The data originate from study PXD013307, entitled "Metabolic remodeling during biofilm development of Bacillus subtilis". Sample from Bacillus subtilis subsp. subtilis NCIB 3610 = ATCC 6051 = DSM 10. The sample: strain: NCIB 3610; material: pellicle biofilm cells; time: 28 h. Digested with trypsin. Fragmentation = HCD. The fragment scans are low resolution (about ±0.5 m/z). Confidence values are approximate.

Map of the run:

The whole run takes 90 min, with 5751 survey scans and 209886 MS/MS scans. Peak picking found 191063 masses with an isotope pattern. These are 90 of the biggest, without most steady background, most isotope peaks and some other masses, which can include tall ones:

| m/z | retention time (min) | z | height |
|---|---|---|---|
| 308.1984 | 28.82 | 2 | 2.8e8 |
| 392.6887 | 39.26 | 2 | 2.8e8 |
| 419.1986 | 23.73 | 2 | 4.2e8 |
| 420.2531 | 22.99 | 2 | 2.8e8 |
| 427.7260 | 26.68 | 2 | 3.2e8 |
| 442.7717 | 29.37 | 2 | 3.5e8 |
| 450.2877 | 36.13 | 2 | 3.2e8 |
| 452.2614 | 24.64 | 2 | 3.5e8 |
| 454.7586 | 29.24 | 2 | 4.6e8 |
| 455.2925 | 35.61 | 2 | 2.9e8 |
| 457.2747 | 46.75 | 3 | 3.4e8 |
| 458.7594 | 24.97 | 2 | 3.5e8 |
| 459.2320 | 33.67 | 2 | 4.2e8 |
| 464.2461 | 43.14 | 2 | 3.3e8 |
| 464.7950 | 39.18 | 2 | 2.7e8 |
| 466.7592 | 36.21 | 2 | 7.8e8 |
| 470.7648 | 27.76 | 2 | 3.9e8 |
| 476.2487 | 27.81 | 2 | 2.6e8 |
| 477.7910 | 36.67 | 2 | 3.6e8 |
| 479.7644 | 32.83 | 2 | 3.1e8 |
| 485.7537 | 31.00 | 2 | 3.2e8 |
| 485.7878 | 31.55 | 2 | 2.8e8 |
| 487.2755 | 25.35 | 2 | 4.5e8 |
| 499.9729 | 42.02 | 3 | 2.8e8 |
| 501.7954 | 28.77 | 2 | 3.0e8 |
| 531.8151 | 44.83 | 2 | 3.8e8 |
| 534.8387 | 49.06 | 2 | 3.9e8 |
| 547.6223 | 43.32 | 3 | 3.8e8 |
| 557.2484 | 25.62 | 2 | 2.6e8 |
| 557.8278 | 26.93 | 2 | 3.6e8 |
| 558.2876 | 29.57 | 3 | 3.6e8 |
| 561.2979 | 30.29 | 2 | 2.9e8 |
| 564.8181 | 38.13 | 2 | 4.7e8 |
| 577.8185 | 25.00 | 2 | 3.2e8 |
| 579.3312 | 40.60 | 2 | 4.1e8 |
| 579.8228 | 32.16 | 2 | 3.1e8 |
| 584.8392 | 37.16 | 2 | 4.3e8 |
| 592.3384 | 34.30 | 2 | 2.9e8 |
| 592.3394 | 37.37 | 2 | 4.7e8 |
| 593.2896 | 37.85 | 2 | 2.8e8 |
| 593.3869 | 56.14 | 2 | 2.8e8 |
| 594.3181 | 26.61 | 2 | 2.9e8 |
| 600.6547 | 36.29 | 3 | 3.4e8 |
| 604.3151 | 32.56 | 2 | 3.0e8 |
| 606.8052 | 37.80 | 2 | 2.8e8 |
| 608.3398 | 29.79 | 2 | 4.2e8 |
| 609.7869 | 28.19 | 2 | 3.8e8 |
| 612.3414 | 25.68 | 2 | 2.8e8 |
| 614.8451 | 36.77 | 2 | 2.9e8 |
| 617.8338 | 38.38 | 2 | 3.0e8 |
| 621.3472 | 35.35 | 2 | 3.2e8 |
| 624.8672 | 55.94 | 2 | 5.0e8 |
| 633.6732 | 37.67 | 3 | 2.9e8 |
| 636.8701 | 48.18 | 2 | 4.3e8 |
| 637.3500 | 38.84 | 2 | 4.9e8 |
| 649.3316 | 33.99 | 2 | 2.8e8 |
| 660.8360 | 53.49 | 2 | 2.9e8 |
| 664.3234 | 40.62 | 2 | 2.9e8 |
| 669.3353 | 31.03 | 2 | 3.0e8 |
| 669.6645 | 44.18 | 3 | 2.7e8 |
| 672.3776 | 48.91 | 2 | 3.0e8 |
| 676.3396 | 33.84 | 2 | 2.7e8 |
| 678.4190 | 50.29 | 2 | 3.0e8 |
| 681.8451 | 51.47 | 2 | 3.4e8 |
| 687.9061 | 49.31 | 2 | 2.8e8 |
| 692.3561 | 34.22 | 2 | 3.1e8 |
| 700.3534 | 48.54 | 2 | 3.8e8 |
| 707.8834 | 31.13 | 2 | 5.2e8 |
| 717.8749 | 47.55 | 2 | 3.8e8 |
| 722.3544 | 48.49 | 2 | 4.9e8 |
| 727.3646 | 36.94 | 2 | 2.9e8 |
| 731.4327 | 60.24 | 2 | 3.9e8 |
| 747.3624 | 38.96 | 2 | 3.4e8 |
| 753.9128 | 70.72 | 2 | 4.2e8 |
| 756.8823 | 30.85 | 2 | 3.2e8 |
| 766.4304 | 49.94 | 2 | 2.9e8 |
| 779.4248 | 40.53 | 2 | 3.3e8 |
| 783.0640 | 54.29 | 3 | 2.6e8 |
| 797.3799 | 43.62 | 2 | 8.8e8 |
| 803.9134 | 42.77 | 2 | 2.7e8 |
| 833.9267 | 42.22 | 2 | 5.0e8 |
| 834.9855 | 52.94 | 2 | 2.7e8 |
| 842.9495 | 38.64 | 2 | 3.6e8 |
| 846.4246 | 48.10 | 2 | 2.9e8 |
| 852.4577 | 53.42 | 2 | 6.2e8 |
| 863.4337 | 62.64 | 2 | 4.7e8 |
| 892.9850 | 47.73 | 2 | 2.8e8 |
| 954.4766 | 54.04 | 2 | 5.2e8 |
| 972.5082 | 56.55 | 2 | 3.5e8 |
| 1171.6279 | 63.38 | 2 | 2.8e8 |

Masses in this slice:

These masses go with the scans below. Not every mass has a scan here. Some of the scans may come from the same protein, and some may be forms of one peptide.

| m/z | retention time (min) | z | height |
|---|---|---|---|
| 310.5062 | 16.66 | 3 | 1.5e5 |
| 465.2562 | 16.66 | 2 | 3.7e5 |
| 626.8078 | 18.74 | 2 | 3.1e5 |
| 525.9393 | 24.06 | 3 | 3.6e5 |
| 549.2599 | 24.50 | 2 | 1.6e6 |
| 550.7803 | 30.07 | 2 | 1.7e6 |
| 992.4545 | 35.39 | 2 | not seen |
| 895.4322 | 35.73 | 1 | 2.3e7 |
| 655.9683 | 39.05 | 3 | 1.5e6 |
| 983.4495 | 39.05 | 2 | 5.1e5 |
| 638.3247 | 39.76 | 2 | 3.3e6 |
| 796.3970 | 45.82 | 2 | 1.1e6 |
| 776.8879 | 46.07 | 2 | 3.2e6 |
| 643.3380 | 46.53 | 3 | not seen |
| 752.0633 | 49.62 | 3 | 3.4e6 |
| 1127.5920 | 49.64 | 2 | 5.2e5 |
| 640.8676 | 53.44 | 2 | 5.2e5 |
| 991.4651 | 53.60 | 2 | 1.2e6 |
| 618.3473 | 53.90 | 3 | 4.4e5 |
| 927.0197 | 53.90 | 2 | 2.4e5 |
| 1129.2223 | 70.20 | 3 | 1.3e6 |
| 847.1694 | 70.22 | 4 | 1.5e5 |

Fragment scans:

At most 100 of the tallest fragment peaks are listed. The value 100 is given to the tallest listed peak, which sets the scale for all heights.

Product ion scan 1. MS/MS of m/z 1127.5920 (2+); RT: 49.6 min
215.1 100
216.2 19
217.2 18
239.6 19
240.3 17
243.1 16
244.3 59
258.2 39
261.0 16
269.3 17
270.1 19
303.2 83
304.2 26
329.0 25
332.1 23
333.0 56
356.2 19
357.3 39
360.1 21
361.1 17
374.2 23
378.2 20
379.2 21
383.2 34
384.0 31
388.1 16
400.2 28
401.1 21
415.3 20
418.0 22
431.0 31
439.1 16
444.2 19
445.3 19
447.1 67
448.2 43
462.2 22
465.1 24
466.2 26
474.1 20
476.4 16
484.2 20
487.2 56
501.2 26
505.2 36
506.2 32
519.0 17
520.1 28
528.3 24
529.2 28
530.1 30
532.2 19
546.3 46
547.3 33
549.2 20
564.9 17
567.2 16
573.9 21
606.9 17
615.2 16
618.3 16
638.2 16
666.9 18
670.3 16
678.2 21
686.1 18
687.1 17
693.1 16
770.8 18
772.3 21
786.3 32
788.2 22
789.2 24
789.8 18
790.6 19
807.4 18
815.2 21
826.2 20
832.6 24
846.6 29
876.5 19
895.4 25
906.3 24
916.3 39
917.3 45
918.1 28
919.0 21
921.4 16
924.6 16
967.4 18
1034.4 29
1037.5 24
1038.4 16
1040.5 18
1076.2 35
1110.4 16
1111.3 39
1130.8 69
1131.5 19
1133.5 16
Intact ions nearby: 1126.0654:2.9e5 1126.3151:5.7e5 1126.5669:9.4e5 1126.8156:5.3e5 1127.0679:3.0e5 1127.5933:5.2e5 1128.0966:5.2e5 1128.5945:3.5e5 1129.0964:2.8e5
Proposed peptide: TLYSVFGGVTTPDQGLLSDRK [almost certain, 99%]
Fragment matches:
215.1,b_2
303.2,y_2
360.1,b_3-H2O
378.2,b_3
418.0,y_3
447.1,b_4-H2O
465.1,b_4
505.2,y_4
546.3,b_5-H2O
564.9,y_10++
618.3,y_5
807.4,b_8-H2O
906.3,b_9-H2O
916.3,y_8
924.6,b_9

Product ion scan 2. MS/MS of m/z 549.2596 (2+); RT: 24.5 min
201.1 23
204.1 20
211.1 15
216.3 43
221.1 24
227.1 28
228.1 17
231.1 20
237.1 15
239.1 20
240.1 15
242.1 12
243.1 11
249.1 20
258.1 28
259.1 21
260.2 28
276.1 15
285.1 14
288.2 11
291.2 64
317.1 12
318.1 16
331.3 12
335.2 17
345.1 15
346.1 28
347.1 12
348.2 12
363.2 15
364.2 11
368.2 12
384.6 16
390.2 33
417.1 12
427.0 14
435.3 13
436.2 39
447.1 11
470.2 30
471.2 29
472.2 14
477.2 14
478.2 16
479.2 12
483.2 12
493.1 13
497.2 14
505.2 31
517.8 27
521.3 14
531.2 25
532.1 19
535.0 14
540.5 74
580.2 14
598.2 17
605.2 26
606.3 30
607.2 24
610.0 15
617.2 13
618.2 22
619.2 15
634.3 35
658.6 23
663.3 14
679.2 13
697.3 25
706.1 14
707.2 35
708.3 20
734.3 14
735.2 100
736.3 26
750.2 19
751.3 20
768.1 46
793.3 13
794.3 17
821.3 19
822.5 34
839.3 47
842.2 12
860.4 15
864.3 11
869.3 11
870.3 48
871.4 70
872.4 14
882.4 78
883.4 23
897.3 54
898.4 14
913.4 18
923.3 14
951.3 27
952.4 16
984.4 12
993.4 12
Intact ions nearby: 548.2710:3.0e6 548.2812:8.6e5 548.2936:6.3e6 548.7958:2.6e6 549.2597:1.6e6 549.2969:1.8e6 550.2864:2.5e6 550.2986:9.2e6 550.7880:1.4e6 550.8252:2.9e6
Proposed peptide: NTFTEDVSGK [almost certain, 99%]
Fragment matches:
204.1,y_2
216.3,b_2
291.2,y_3
335.2,a_3
345.1,b_3-H2O
346.1,b_3-NH3
363.2,b_3
390.2,y_4
436.2,a_4
447.1,b_4-NH3
505.2,y_5
540.5,parent-H2O++
634.3,y_6
735.2,y_7
736.3,y_7 isotope
882.4,y_8
883.4,y_8 isotope
951.3,b_9
952.4,b_9 isotope

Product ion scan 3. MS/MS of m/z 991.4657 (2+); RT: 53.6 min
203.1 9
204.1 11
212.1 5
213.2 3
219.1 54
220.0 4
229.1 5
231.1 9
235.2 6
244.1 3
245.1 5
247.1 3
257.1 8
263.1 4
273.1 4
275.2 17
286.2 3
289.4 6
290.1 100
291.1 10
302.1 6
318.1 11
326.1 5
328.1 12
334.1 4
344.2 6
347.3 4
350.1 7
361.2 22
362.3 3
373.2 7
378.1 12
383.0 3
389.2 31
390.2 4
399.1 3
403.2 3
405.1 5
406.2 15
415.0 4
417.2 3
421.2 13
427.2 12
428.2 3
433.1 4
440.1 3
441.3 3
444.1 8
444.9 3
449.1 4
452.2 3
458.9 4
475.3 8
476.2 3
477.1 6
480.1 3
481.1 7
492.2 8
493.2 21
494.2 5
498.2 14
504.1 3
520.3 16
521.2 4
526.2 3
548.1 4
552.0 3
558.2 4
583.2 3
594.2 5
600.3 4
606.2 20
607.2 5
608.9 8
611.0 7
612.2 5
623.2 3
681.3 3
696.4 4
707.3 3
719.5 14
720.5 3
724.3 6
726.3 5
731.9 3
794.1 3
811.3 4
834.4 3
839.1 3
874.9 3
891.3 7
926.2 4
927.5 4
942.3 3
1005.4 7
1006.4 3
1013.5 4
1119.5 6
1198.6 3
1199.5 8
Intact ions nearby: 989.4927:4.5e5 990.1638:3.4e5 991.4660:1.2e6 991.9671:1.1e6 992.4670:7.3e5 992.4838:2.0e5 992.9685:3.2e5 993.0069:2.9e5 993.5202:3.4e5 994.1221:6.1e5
Proposed peptide: AFAVMMDPNNGDILSMAGK [almost certain, 99%]
Fragment matches:
204.1,y_2
219.1,b_2
257.1,y_3-H2O
275.2,y_3
290.1,b_3
361.2,a_4
389.2,b_4
390.2,b_4 isotope
406.2,y_4
475.3,y_5-H2O
492.2,a_5
493.2,y_5
494.2,y_5 isotope
520.3,b_5
521.2,b_5 isotope
606.2,y_6
607.2,y_6 isotope
608.9,y_12++
719.5,y_7
720.5,y_7 isotope
834.4,y_8
1005.4,y_10
1006.4,y_10 isotope
1119.5,y_11
1198.6,y_12-H2O
1199.5,y_12-NH3

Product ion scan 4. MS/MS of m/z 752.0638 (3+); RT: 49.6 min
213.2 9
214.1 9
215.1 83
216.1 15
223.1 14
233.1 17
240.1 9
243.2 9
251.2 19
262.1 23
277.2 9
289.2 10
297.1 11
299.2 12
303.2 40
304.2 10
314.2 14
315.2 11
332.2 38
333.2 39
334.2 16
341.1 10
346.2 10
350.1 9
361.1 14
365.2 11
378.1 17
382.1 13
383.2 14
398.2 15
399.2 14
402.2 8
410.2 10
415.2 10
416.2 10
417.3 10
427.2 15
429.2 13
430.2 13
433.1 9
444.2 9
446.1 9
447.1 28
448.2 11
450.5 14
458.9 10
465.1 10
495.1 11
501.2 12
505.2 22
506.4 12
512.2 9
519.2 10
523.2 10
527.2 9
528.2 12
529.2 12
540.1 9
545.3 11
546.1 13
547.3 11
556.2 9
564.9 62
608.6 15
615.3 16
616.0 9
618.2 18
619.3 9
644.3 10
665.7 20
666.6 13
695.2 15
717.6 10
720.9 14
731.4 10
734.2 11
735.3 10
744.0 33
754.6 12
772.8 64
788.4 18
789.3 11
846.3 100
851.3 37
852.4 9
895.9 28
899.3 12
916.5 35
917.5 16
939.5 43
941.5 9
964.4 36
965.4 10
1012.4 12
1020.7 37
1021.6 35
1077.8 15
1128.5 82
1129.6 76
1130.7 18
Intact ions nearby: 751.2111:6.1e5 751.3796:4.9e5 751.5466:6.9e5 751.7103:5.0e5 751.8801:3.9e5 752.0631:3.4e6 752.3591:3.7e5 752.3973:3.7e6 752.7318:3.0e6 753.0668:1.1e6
The same neutral mass as scan 1, at another charge and at about the same time. Shared peaks include that scan's b_2, b_3, b_4, y_2, y_4, y_8 and y_10++.
Proposed peptide: TLYSVFGGVTTPDQGLLSDRK [almost certain, 99%]
Fragment matches:
215.1,b_2
303.2,y_2
378.1,b_3
447.1,b_4-H2O
448.2,b_4-H2O isotope
465.1,b_4
505.2,y_4
564.9,y_10++
615.3,y_11++
731.4,y_6
744.0,y_14++
772.8,y_15++
788.4,y_7
789.3,y_7 isotope
846.3,y_16++
916.5,y_8
917.5,y_8 isotope
1020.7,y_19++
1128.5,y_10

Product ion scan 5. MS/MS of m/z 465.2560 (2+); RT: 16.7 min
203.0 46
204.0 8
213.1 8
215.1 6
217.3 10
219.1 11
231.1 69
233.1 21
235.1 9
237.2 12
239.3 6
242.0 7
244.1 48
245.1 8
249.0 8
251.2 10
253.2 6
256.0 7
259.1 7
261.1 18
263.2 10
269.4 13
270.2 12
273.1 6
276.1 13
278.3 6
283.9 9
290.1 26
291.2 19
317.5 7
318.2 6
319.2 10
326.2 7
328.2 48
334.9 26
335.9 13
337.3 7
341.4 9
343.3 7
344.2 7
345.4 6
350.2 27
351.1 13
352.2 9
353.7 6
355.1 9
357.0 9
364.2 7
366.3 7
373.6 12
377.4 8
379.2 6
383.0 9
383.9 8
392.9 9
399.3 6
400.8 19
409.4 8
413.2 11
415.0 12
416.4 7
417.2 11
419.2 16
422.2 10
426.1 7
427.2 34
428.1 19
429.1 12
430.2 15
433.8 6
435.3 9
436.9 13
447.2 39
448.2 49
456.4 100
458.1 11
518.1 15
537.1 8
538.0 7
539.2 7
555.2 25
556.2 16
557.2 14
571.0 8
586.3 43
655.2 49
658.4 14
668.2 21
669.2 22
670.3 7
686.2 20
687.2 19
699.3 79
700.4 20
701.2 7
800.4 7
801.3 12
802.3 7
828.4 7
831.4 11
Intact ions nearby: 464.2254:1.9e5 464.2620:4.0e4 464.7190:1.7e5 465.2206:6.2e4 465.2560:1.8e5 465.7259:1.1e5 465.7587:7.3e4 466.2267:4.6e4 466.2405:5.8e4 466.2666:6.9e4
Proposed peptide: TEIGREPK [almost certain, 99%]
Fragment matches:
203.0,a_2
231.1,b_2
244.1,y_2
326.2,b_3-H2O
355.1,y_3-H2O
456.4,parent-H2O++
539.2,b_5-H2O
586.3,y_5
669.2,b_6-NH3
670.3,b_6-NH3 isotope
686.2,b_6
699.3,y_6
700.4,y_6 isotope
828.4,y_7

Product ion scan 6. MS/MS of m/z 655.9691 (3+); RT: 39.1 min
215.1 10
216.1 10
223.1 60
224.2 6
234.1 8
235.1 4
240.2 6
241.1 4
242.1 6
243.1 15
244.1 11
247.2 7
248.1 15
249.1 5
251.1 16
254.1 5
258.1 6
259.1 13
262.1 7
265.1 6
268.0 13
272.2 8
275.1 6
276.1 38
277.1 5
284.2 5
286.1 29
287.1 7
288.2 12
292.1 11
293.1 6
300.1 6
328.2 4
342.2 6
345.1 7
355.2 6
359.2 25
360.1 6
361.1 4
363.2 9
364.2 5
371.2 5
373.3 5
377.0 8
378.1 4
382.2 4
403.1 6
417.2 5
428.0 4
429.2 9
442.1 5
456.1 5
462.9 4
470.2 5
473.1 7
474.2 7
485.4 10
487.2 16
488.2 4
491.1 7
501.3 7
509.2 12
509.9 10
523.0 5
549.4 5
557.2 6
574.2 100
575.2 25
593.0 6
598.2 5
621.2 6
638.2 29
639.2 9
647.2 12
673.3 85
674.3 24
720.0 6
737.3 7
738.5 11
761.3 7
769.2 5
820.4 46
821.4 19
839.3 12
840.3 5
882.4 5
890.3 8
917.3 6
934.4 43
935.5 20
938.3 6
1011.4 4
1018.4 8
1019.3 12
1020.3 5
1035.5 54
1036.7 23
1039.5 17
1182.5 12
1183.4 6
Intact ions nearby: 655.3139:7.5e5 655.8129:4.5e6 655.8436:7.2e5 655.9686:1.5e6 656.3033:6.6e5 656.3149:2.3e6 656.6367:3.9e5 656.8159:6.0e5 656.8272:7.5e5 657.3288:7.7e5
Proposed peptide: SYLEYQYEEYLNSHK [highly likely, 90%]
Fragment matches:
223.1,a_2
243.1,y_4++
251.1,b_2
284.2,y_2
371.2,y_3
485.4,y_4
598.2,y_5
761.3,y_6
890.3,y_7
1019.3,y_8
1020.3,y_8 isotope
1182.5,y_9
1183.4,y_9 isotope

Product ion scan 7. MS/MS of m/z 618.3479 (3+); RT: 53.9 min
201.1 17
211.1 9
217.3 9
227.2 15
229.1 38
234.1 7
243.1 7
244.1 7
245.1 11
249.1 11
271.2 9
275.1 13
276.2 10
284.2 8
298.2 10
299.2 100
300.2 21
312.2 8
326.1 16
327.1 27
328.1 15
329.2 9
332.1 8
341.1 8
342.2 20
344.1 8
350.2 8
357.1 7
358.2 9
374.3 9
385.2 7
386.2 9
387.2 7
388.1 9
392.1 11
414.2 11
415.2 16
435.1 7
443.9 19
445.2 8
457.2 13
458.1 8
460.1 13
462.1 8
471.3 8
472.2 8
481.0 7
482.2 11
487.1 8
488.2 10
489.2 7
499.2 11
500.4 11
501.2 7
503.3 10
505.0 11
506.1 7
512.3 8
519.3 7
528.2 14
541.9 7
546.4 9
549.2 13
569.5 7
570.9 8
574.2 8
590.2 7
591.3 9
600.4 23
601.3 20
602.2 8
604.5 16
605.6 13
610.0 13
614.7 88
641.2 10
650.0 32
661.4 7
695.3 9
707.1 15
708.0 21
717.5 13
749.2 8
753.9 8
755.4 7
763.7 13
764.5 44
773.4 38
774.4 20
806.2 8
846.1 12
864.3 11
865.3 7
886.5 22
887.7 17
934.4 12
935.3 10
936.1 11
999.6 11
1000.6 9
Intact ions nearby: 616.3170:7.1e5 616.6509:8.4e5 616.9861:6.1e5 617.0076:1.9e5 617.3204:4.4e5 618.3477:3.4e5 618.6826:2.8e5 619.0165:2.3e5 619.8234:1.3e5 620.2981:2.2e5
Proposed peptide: YYIDAPMLLGTNLIKK [almost certain, 99%]
Fragment matches:
275.1,y_2
299.2,a_2
327.1,b_2
388.1,y_3
443.9,y_8++
614.7,y_11++
650.0,y_12++
773.4,y_7
774.4,y_7 isotope
886.5,y_8
999.6,y_9
1000.6,y_9 isotope

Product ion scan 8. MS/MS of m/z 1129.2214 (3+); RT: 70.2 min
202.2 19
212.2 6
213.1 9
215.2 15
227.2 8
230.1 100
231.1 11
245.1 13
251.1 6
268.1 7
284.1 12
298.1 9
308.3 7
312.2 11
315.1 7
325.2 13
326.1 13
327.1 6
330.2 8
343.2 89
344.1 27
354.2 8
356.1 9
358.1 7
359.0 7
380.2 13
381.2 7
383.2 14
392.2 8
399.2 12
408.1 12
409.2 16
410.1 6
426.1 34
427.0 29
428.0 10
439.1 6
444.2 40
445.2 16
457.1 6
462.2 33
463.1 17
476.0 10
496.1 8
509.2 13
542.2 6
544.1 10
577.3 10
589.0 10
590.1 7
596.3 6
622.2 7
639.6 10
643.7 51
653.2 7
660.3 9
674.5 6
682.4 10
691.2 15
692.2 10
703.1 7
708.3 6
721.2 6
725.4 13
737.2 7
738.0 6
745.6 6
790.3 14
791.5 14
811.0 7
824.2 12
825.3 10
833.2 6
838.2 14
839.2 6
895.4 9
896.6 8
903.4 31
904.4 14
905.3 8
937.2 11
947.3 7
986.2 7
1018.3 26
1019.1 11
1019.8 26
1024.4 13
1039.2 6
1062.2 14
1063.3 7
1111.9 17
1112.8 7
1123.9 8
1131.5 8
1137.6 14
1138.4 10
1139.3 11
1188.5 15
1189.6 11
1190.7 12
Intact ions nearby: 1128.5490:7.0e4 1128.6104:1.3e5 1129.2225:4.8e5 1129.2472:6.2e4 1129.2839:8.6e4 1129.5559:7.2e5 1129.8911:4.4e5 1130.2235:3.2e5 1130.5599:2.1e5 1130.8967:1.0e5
Proposed peptide: NDLTYDEISIVSEHLEELPGIDIVNDWTR [almost certain, 99%]
Fragment matches:
230.1,b_2
315.1,a_3
343.2,b_3
426.1,b_4-H2O or b_7++
444.2,b_4
445.2,b_4 isotope
462.2,y_3
577.3,y_4
643.7,y_11++
691.2,y_5
790.3,y_6
833.2,b_7-H2O
903.4,y_7
904.4,y_7 isotope
947.3,b_8-NH3
1018.3,y_8 or y_17++
1062.2,y_18++
1111.9,y_19++
1131.5,y_9
1188.5,y_10
1189.6,y_10 isotope

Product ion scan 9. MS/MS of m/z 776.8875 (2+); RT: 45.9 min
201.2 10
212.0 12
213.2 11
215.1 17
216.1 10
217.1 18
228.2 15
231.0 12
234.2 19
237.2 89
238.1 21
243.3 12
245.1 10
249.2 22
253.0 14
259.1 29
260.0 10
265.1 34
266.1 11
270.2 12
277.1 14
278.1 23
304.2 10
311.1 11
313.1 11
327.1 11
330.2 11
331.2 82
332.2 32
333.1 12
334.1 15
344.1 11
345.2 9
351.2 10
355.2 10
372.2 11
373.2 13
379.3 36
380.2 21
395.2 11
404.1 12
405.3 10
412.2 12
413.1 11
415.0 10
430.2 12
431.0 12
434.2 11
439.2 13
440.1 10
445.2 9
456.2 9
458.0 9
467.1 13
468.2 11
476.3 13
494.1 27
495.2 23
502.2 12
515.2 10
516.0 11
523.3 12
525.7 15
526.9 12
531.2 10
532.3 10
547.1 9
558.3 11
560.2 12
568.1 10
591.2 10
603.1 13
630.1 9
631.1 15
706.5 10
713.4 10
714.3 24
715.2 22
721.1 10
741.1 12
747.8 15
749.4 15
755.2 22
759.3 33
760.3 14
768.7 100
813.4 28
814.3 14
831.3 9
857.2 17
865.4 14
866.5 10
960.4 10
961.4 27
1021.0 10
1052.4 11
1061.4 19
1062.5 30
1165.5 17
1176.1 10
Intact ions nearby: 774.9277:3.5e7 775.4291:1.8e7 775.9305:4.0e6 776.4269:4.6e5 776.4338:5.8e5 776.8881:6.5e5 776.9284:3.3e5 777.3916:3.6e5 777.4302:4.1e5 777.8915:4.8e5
Proposed peptide: TYNLTFVGYYPSK [almost certain, 99%]
Fragment matches:
234.2,y_2
237.2,a_2
265.1,b_2
331.2,y_3
351.2,a_3
379.3,b_3
494.1,y_4
714.3,y_6
768.7,parent-NH3++
813.4,y_7
814.3,y_7 isotope
960.4,y_8
1061.4,y_9

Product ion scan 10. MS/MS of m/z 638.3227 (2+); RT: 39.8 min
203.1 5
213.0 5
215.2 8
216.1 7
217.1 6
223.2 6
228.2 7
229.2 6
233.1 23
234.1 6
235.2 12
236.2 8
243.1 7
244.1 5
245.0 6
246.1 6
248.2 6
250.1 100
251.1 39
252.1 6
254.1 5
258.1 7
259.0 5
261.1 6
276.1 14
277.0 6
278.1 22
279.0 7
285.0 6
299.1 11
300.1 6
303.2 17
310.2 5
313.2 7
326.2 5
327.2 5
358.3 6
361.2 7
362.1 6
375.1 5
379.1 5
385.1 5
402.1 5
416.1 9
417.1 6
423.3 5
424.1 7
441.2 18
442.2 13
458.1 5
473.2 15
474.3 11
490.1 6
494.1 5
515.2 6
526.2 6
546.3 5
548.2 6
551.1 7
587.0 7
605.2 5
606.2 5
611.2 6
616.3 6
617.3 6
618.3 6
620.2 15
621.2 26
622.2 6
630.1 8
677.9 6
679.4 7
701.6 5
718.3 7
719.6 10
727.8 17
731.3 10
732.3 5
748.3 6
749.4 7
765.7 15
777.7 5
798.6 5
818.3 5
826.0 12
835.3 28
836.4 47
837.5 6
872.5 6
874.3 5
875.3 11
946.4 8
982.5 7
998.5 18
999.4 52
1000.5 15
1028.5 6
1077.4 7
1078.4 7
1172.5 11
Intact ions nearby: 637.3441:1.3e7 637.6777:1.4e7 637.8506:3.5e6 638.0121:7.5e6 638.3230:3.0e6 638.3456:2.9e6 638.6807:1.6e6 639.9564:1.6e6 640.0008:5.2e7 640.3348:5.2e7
Proposed peptide: NYYSQFGLGVK [almost certain, 98%]
Fragment matches:
250.1,a_2
261.1,b_2-NH3
278.1,b_2
303.2,y_3
416.1,y_4
423.3,b_3-H2O
424.1,b_3-NH3
441.2,b_3
473.2,y_5
620.2,y_6
731.3,y_7-NH3
732.3,y_7-NH3 isotope
835.3,y_8
998.5,y_9

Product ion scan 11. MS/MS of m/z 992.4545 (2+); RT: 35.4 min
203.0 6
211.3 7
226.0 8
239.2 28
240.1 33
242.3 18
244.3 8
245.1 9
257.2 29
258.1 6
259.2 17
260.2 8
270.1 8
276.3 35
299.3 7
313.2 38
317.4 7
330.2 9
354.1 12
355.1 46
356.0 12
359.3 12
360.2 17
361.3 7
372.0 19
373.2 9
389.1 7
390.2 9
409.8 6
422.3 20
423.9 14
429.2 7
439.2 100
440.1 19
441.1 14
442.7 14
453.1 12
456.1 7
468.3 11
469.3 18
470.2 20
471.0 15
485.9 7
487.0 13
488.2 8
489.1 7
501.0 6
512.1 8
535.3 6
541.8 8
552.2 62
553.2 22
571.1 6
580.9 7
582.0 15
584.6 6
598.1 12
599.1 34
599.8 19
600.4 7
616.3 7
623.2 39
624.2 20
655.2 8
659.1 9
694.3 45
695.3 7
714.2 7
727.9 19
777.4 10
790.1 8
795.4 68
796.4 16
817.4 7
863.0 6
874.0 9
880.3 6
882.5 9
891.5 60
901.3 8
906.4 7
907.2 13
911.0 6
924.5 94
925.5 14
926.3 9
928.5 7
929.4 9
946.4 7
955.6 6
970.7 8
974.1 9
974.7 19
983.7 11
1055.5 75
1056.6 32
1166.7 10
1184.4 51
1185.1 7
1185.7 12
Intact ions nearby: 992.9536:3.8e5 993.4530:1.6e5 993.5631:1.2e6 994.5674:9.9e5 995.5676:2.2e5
Proposed peptide: AIQQDDEEMETAAIYTR [almost certain, 99%]
Fragment matches:
276.3,y_2
313.2,b_3
439.2,y_3
440.1,y_3 isotope
535.3,y_4-NH3
552.2,y_4
553.2,y_4 isotope
623.2,y_5
624.2,y_5 isotope
694.3,y_6
695.3,y_6 isotope
777.4,y_7-H2O
795.4,y_7
796.4,y_7 isotope
901.3,a_8
906.4,y_8-H2O
924.5,y_8
925.5,y_8 isotope
929.4,b_8
983.7,parent-H2O++
1055.5,y_9
1056.6,y_9 isotope
1184.4,y_10

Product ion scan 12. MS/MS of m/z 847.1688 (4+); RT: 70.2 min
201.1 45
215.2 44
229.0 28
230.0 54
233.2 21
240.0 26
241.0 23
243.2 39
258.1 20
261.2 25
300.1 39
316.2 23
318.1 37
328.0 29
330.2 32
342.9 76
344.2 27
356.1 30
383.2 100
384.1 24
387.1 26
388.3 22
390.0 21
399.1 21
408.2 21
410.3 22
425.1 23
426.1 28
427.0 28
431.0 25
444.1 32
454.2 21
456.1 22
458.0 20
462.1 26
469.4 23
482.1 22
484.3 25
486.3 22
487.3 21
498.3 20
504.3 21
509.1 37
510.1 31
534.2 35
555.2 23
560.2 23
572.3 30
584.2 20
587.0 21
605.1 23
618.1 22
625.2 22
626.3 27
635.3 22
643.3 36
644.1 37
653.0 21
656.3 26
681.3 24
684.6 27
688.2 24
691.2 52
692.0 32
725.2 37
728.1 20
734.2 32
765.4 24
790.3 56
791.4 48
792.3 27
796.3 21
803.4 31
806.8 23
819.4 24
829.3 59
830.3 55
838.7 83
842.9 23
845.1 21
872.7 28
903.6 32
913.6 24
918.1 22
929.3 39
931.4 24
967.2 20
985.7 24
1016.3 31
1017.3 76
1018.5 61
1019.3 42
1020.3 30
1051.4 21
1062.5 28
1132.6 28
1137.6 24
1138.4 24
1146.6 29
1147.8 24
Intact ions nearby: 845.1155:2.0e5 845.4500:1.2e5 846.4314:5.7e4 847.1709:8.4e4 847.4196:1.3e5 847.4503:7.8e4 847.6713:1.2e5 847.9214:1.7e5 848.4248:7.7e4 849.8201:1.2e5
The same neutral mass as scan 8, in a different charge state and at about the same time. Shared peaks include that scan's b_2, b_4, y_3, y_5 and y_6.
Proposed peptide: NDLTYDEISIVSEHLEELPGIDIVNDWTR [highly likely, 90%]
Fragment matches:
230.0,b_2
426.1,b_4-H2O or b_7++
444.1,b_4
462.1,y_3
560.2,y_4-NH3
691.2,y_5
790.3,y_6
829.3,y_14++
842.9,parent-H2O++++
1051.4,b_9

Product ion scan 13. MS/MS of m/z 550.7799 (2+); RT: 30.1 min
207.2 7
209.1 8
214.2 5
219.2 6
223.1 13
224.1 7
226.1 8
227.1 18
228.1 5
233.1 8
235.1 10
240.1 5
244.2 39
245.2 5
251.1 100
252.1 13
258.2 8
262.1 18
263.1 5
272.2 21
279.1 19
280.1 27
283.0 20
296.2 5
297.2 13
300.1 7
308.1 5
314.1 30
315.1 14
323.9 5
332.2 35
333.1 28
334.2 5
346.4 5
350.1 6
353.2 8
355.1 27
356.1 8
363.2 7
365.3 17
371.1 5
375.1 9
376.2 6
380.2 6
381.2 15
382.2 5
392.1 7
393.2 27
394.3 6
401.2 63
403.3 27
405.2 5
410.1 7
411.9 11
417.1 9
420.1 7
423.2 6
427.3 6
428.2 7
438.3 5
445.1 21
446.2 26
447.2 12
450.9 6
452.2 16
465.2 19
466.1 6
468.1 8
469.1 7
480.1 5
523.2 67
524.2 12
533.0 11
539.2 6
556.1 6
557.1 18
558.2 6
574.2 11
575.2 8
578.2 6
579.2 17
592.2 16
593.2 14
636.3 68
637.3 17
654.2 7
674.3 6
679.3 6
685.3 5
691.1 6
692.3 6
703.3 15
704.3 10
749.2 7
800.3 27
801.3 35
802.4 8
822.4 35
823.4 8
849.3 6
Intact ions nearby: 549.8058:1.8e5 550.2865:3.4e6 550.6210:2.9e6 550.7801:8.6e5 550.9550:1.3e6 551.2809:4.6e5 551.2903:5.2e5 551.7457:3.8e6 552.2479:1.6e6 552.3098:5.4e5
Proposed peptide: DYWIAAHPK [almost certain, 99%]
Fragment matches:
226.1,y_2-H2O
227.1,y_2-NH3 or y_4++
244.2,y_2
251.1,a_2
279.1,b_2
363.2,y_3-H2O
381.2,y_3
382.2,y_3 isotope
411.9,y_7++
452.2,y_4
465.2,b_3
466.1,b_3 isotope
523.2,y_5
524.2,y_5 isotope
578.2,b_4
636.3,y_6
637.3,y_6 isotope
822.4,y_7
823.4,y_7 isotope

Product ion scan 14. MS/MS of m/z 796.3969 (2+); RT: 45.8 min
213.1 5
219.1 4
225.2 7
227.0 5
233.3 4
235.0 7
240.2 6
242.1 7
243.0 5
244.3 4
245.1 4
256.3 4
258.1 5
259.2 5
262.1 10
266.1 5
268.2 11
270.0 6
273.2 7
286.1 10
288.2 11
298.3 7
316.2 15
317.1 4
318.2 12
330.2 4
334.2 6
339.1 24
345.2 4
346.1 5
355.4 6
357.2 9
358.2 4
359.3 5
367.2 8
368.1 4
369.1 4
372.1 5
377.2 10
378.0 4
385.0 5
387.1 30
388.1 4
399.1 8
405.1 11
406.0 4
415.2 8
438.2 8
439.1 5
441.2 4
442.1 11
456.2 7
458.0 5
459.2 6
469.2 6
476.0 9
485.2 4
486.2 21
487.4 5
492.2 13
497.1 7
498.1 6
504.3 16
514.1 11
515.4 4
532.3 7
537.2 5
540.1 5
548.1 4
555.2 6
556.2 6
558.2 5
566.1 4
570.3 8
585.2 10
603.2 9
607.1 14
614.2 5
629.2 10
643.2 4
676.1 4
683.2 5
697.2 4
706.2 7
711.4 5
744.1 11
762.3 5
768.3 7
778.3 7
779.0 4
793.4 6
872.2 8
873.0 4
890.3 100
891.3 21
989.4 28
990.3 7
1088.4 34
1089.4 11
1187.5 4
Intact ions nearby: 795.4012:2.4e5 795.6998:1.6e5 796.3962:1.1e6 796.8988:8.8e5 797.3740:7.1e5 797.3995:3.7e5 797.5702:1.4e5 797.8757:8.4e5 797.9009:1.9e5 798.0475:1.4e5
Proposed peptide: VAFSVVVPSVDDDDK [almost certain, 99%]
Fragment matches:
245.1,y_2-NH3
262.1,y_2
318.2,b_3
377.2,y_3
387.1,b_4-H2O
388.1,b_4-H2O isotope
405.1,b_4
406.0,b_4 isotope
486.2,b_5-H2O
492.2,y_4
504.3,b_5
585.2,b_6-H2O or y_11-H2O++
603.2,b_6
607.1,y_5
706.2,y_6
793.4,y_7
872.2,y_8-H2O
890.3,y_8
891.3,y_8 isotope
989.4,y_9
990.3,y_9 isotope
1088.4,y_10
1089.4,y_10 isotope

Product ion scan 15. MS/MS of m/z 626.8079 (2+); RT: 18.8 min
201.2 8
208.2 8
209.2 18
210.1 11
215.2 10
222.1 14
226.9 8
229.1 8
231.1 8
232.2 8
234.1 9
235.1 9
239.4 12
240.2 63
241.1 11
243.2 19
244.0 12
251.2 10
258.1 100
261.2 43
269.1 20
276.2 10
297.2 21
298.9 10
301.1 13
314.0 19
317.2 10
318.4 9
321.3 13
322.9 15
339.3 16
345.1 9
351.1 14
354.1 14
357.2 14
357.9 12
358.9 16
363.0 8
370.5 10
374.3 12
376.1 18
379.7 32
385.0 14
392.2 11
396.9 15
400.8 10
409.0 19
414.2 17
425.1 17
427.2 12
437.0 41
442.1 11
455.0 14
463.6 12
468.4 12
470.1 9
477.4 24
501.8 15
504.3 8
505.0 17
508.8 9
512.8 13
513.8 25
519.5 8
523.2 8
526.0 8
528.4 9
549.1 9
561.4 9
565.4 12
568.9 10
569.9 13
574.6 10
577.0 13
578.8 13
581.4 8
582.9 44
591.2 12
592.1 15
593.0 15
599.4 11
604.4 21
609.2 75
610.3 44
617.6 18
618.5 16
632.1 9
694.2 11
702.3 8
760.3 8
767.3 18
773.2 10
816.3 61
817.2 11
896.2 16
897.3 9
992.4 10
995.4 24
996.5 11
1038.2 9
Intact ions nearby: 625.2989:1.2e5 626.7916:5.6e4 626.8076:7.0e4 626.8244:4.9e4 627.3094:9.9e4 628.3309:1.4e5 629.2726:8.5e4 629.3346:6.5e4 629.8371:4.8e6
Proposed peptide: EKVEYVEDNK [almost certain, 99%]
Fragment matches:
240.2,b_2-H2O
258.1,b_2
261.2,y_2
357.2,b_3
376.1,y_3
505.0,y_4
604.4,y_5
767.3,y_6
992.4,b_8
995.4,y_8
996.5,y_8 isotope

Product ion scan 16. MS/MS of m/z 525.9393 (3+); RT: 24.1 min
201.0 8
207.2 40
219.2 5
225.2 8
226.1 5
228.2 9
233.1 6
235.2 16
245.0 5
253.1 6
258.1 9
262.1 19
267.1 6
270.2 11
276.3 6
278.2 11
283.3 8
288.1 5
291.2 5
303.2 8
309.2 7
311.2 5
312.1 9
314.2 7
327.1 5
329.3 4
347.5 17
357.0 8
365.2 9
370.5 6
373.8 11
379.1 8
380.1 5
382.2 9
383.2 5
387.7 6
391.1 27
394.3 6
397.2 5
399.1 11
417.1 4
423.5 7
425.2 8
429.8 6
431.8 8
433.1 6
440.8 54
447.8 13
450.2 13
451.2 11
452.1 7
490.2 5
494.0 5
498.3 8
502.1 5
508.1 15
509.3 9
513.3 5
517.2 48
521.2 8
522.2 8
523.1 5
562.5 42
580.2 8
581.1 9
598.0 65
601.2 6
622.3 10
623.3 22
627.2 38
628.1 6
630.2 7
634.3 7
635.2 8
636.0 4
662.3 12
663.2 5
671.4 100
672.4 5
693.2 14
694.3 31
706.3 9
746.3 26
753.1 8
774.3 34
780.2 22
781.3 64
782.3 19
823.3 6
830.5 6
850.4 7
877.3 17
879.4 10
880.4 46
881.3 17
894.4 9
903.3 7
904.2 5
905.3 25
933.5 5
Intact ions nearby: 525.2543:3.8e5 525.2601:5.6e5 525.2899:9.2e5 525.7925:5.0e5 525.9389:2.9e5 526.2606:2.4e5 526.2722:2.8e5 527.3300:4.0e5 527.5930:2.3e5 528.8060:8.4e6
Proposed peptide: AYFAAGHTRPLESR [almost certain, 99%]
Fragment matches:
207.2,a_2
235.2,b_2
262.1,y_2
382.2,b_3
391.1,y_3
399.1,y_11+++
429.8,y_7++
498.3,y_8++
562.5,y_10++
581.1,b_6
598.0,y_11++
601.2,y_5
671.4,y_12++
753.1,y_13++

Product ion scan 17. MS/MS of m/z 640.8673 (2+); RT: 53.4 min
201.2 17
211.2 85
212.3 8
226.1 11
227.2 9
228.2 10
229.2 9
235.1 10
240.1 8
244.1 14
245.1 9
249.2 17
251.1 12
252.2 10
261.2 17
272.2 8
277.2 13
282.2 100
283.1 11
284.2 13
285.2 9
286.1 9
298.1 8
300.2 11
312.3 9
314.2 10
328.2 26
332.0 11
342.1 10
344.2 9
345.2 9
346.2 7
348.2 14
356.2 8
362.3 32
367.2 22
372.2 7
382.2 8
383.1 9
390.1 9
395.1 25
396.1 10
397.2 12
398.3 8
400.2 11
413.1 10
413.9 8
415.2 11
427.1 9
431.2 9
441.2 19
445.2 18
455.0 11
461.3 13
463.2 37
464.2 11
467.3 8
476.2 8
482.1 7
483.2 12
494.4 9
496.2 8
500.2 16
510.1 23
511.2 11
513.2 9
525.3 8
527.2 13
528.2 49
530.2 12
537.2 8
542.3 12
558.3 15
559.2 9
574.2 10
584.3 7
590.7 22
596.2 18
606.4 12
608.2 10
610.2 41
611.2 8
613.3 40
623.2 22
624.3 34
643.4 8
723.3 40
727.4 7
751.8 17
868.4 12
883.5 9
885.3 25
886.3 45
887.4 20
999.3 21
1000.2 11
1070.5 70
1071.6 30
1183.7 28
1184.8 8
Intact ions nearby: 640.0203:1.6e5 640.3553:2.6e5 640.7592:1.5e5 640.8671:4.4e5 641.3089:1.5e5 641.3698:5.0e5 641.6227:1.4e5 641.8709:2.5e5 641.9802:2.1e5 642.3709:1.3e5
Proposed peptide: PLALYLFTTNK [almost certain, 99%]
Fragment matches:
211.2,b_2
244.1,y_2-NH3
261.2,y_2
282.2,b_3
344.2,y_3-H2O
345.2,y_3-NH3
362.3,y_3 or y_6++
367.2,a_4
395.1,b_4
445.2,y_4-H2O
463.2,y_4
464.2,y_4 isotope
558.3,b_5
610.2,y_5
611.2,y_5 isotope
643.4,a_6
723.3,y_6
886.3,y_7
887.4,y_7 isotope
999.3,y_8
1000.2,y_8 isotope
1070.5,y_9
1071.6,y_9 isotope
1183.7,y_10
1184.8,y_10 isotope

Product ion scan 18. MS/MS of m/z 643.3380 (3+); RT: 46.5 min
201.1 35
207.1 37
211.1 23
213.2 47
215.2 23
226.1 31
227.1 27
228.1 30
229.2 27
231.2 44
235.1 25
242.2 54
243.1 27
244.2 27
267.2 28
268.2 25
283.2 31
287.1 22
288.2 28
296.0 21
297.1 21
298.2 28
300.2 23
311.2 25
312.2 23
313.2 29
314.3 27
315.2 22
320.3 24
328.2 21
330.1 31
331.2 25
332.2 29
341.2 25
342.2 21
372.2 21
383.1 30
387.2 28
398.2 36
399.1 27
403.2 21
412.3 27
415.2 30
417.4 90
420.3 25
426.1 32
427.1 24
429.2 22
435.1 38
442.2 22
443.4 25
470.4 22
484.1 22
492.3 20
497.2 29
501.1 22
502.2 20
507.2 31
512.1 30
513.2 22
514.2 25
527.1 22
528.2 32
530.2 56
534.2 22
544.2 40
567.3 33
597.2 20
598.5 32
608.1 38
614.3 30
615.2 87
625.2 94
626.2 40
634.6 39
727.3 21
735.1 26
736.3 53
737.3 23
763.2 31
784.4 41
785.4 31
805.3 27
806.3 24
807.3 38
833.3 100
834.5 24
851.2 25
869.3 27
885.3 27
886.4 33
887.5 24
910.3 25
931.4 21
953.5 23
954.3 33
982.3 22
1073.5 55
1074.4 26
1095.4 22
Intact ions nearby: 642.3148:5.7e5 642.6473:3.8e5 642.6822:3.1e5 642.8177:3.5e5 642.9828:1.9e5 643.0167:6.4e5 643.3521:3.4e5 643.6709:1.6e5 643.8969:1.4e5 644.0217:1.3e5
Proposed peptide: not identified

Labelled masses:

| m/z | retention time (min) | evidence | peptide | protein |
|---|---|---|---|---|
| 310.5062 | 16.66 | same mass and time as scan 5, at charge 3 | TEIGREPK | pbpH |
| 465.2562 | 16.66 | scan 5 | TEIGREPK | pbpH |
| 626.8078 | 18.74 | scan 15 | EKVEYVEDNK | pbpH |
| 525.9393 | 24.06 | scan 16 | AYFAAGHTRPLESR | ywdH |
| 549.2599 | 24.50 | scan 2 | NTFTEDVSGK | pbpH |
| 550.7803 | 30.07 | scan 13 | DYWIAAHPK | pbpH |
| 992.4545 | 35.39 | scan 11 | AIQQDDEEMETAAIYTR | pbpH |
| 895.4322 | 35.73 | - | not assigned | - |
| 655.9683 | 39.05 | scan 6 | SYLEYQYEEYLNSHK | pbpH |
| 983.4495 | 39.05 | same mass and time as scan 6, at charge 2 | SYLEYQYEEYLNSHK | pbpH |
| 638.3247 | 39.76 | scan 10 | NYYSQFGLGVK | pbpH |
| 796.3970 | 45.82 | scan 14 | VAFSVVVPSVDDDDK | pbpH |
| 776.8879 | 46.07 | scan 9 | TYNLTFVGYYPSK | pbpH |
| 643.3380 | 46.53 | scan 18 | not assigned | - |
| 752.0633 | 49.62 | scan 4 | TLYSVFGGVTTPDQGLLSDRK | pbpH |
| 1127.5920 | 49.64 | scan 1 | TLYSVFGGVTTPDQGLLSDRK | pbpH |
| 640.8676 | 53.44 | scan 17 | PLALYLFTTNK | ywdH |
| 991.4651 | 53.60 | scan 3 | AFAVMMDPNNGDILSMAGK | pbpH |
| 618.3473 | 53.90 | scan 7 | YYIDAPMLLGTNLIKK | pbpH |
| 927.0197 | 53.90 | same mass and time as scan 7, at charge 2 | YYIDAPMLLGTNLIKK | pbpH |
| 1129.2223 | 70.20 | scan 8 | NDLTYDEISIVSEHLEELPGIDIVNDWTR | pbpH |
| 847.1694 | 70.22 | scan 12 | NDLTYDEISIVSEHLEELPGIDIVNDWTR | pbpH |

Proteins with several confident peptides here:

- Scans 1, 2, 3, 4, 5, 6, 7, 8, 9, 10, 11, 12, 13, 14 and 15: 13 peptides of Penicillin-binding protein H (pbpH, Q796K8). These scans cover residues 2-9, 125-133, 166-182, 224-252, 259-279, 296-320, 372-390, 435-450, 502-512, 622-631, 651-663 and 667-681 of its 704 residues.
- Scans 16 and 17: 2 peptides of Putative aldehyde dehydrogenase YwdH (ywdH, P39616). These scans cover residues 13-26 and 361-371 of its 456 residues.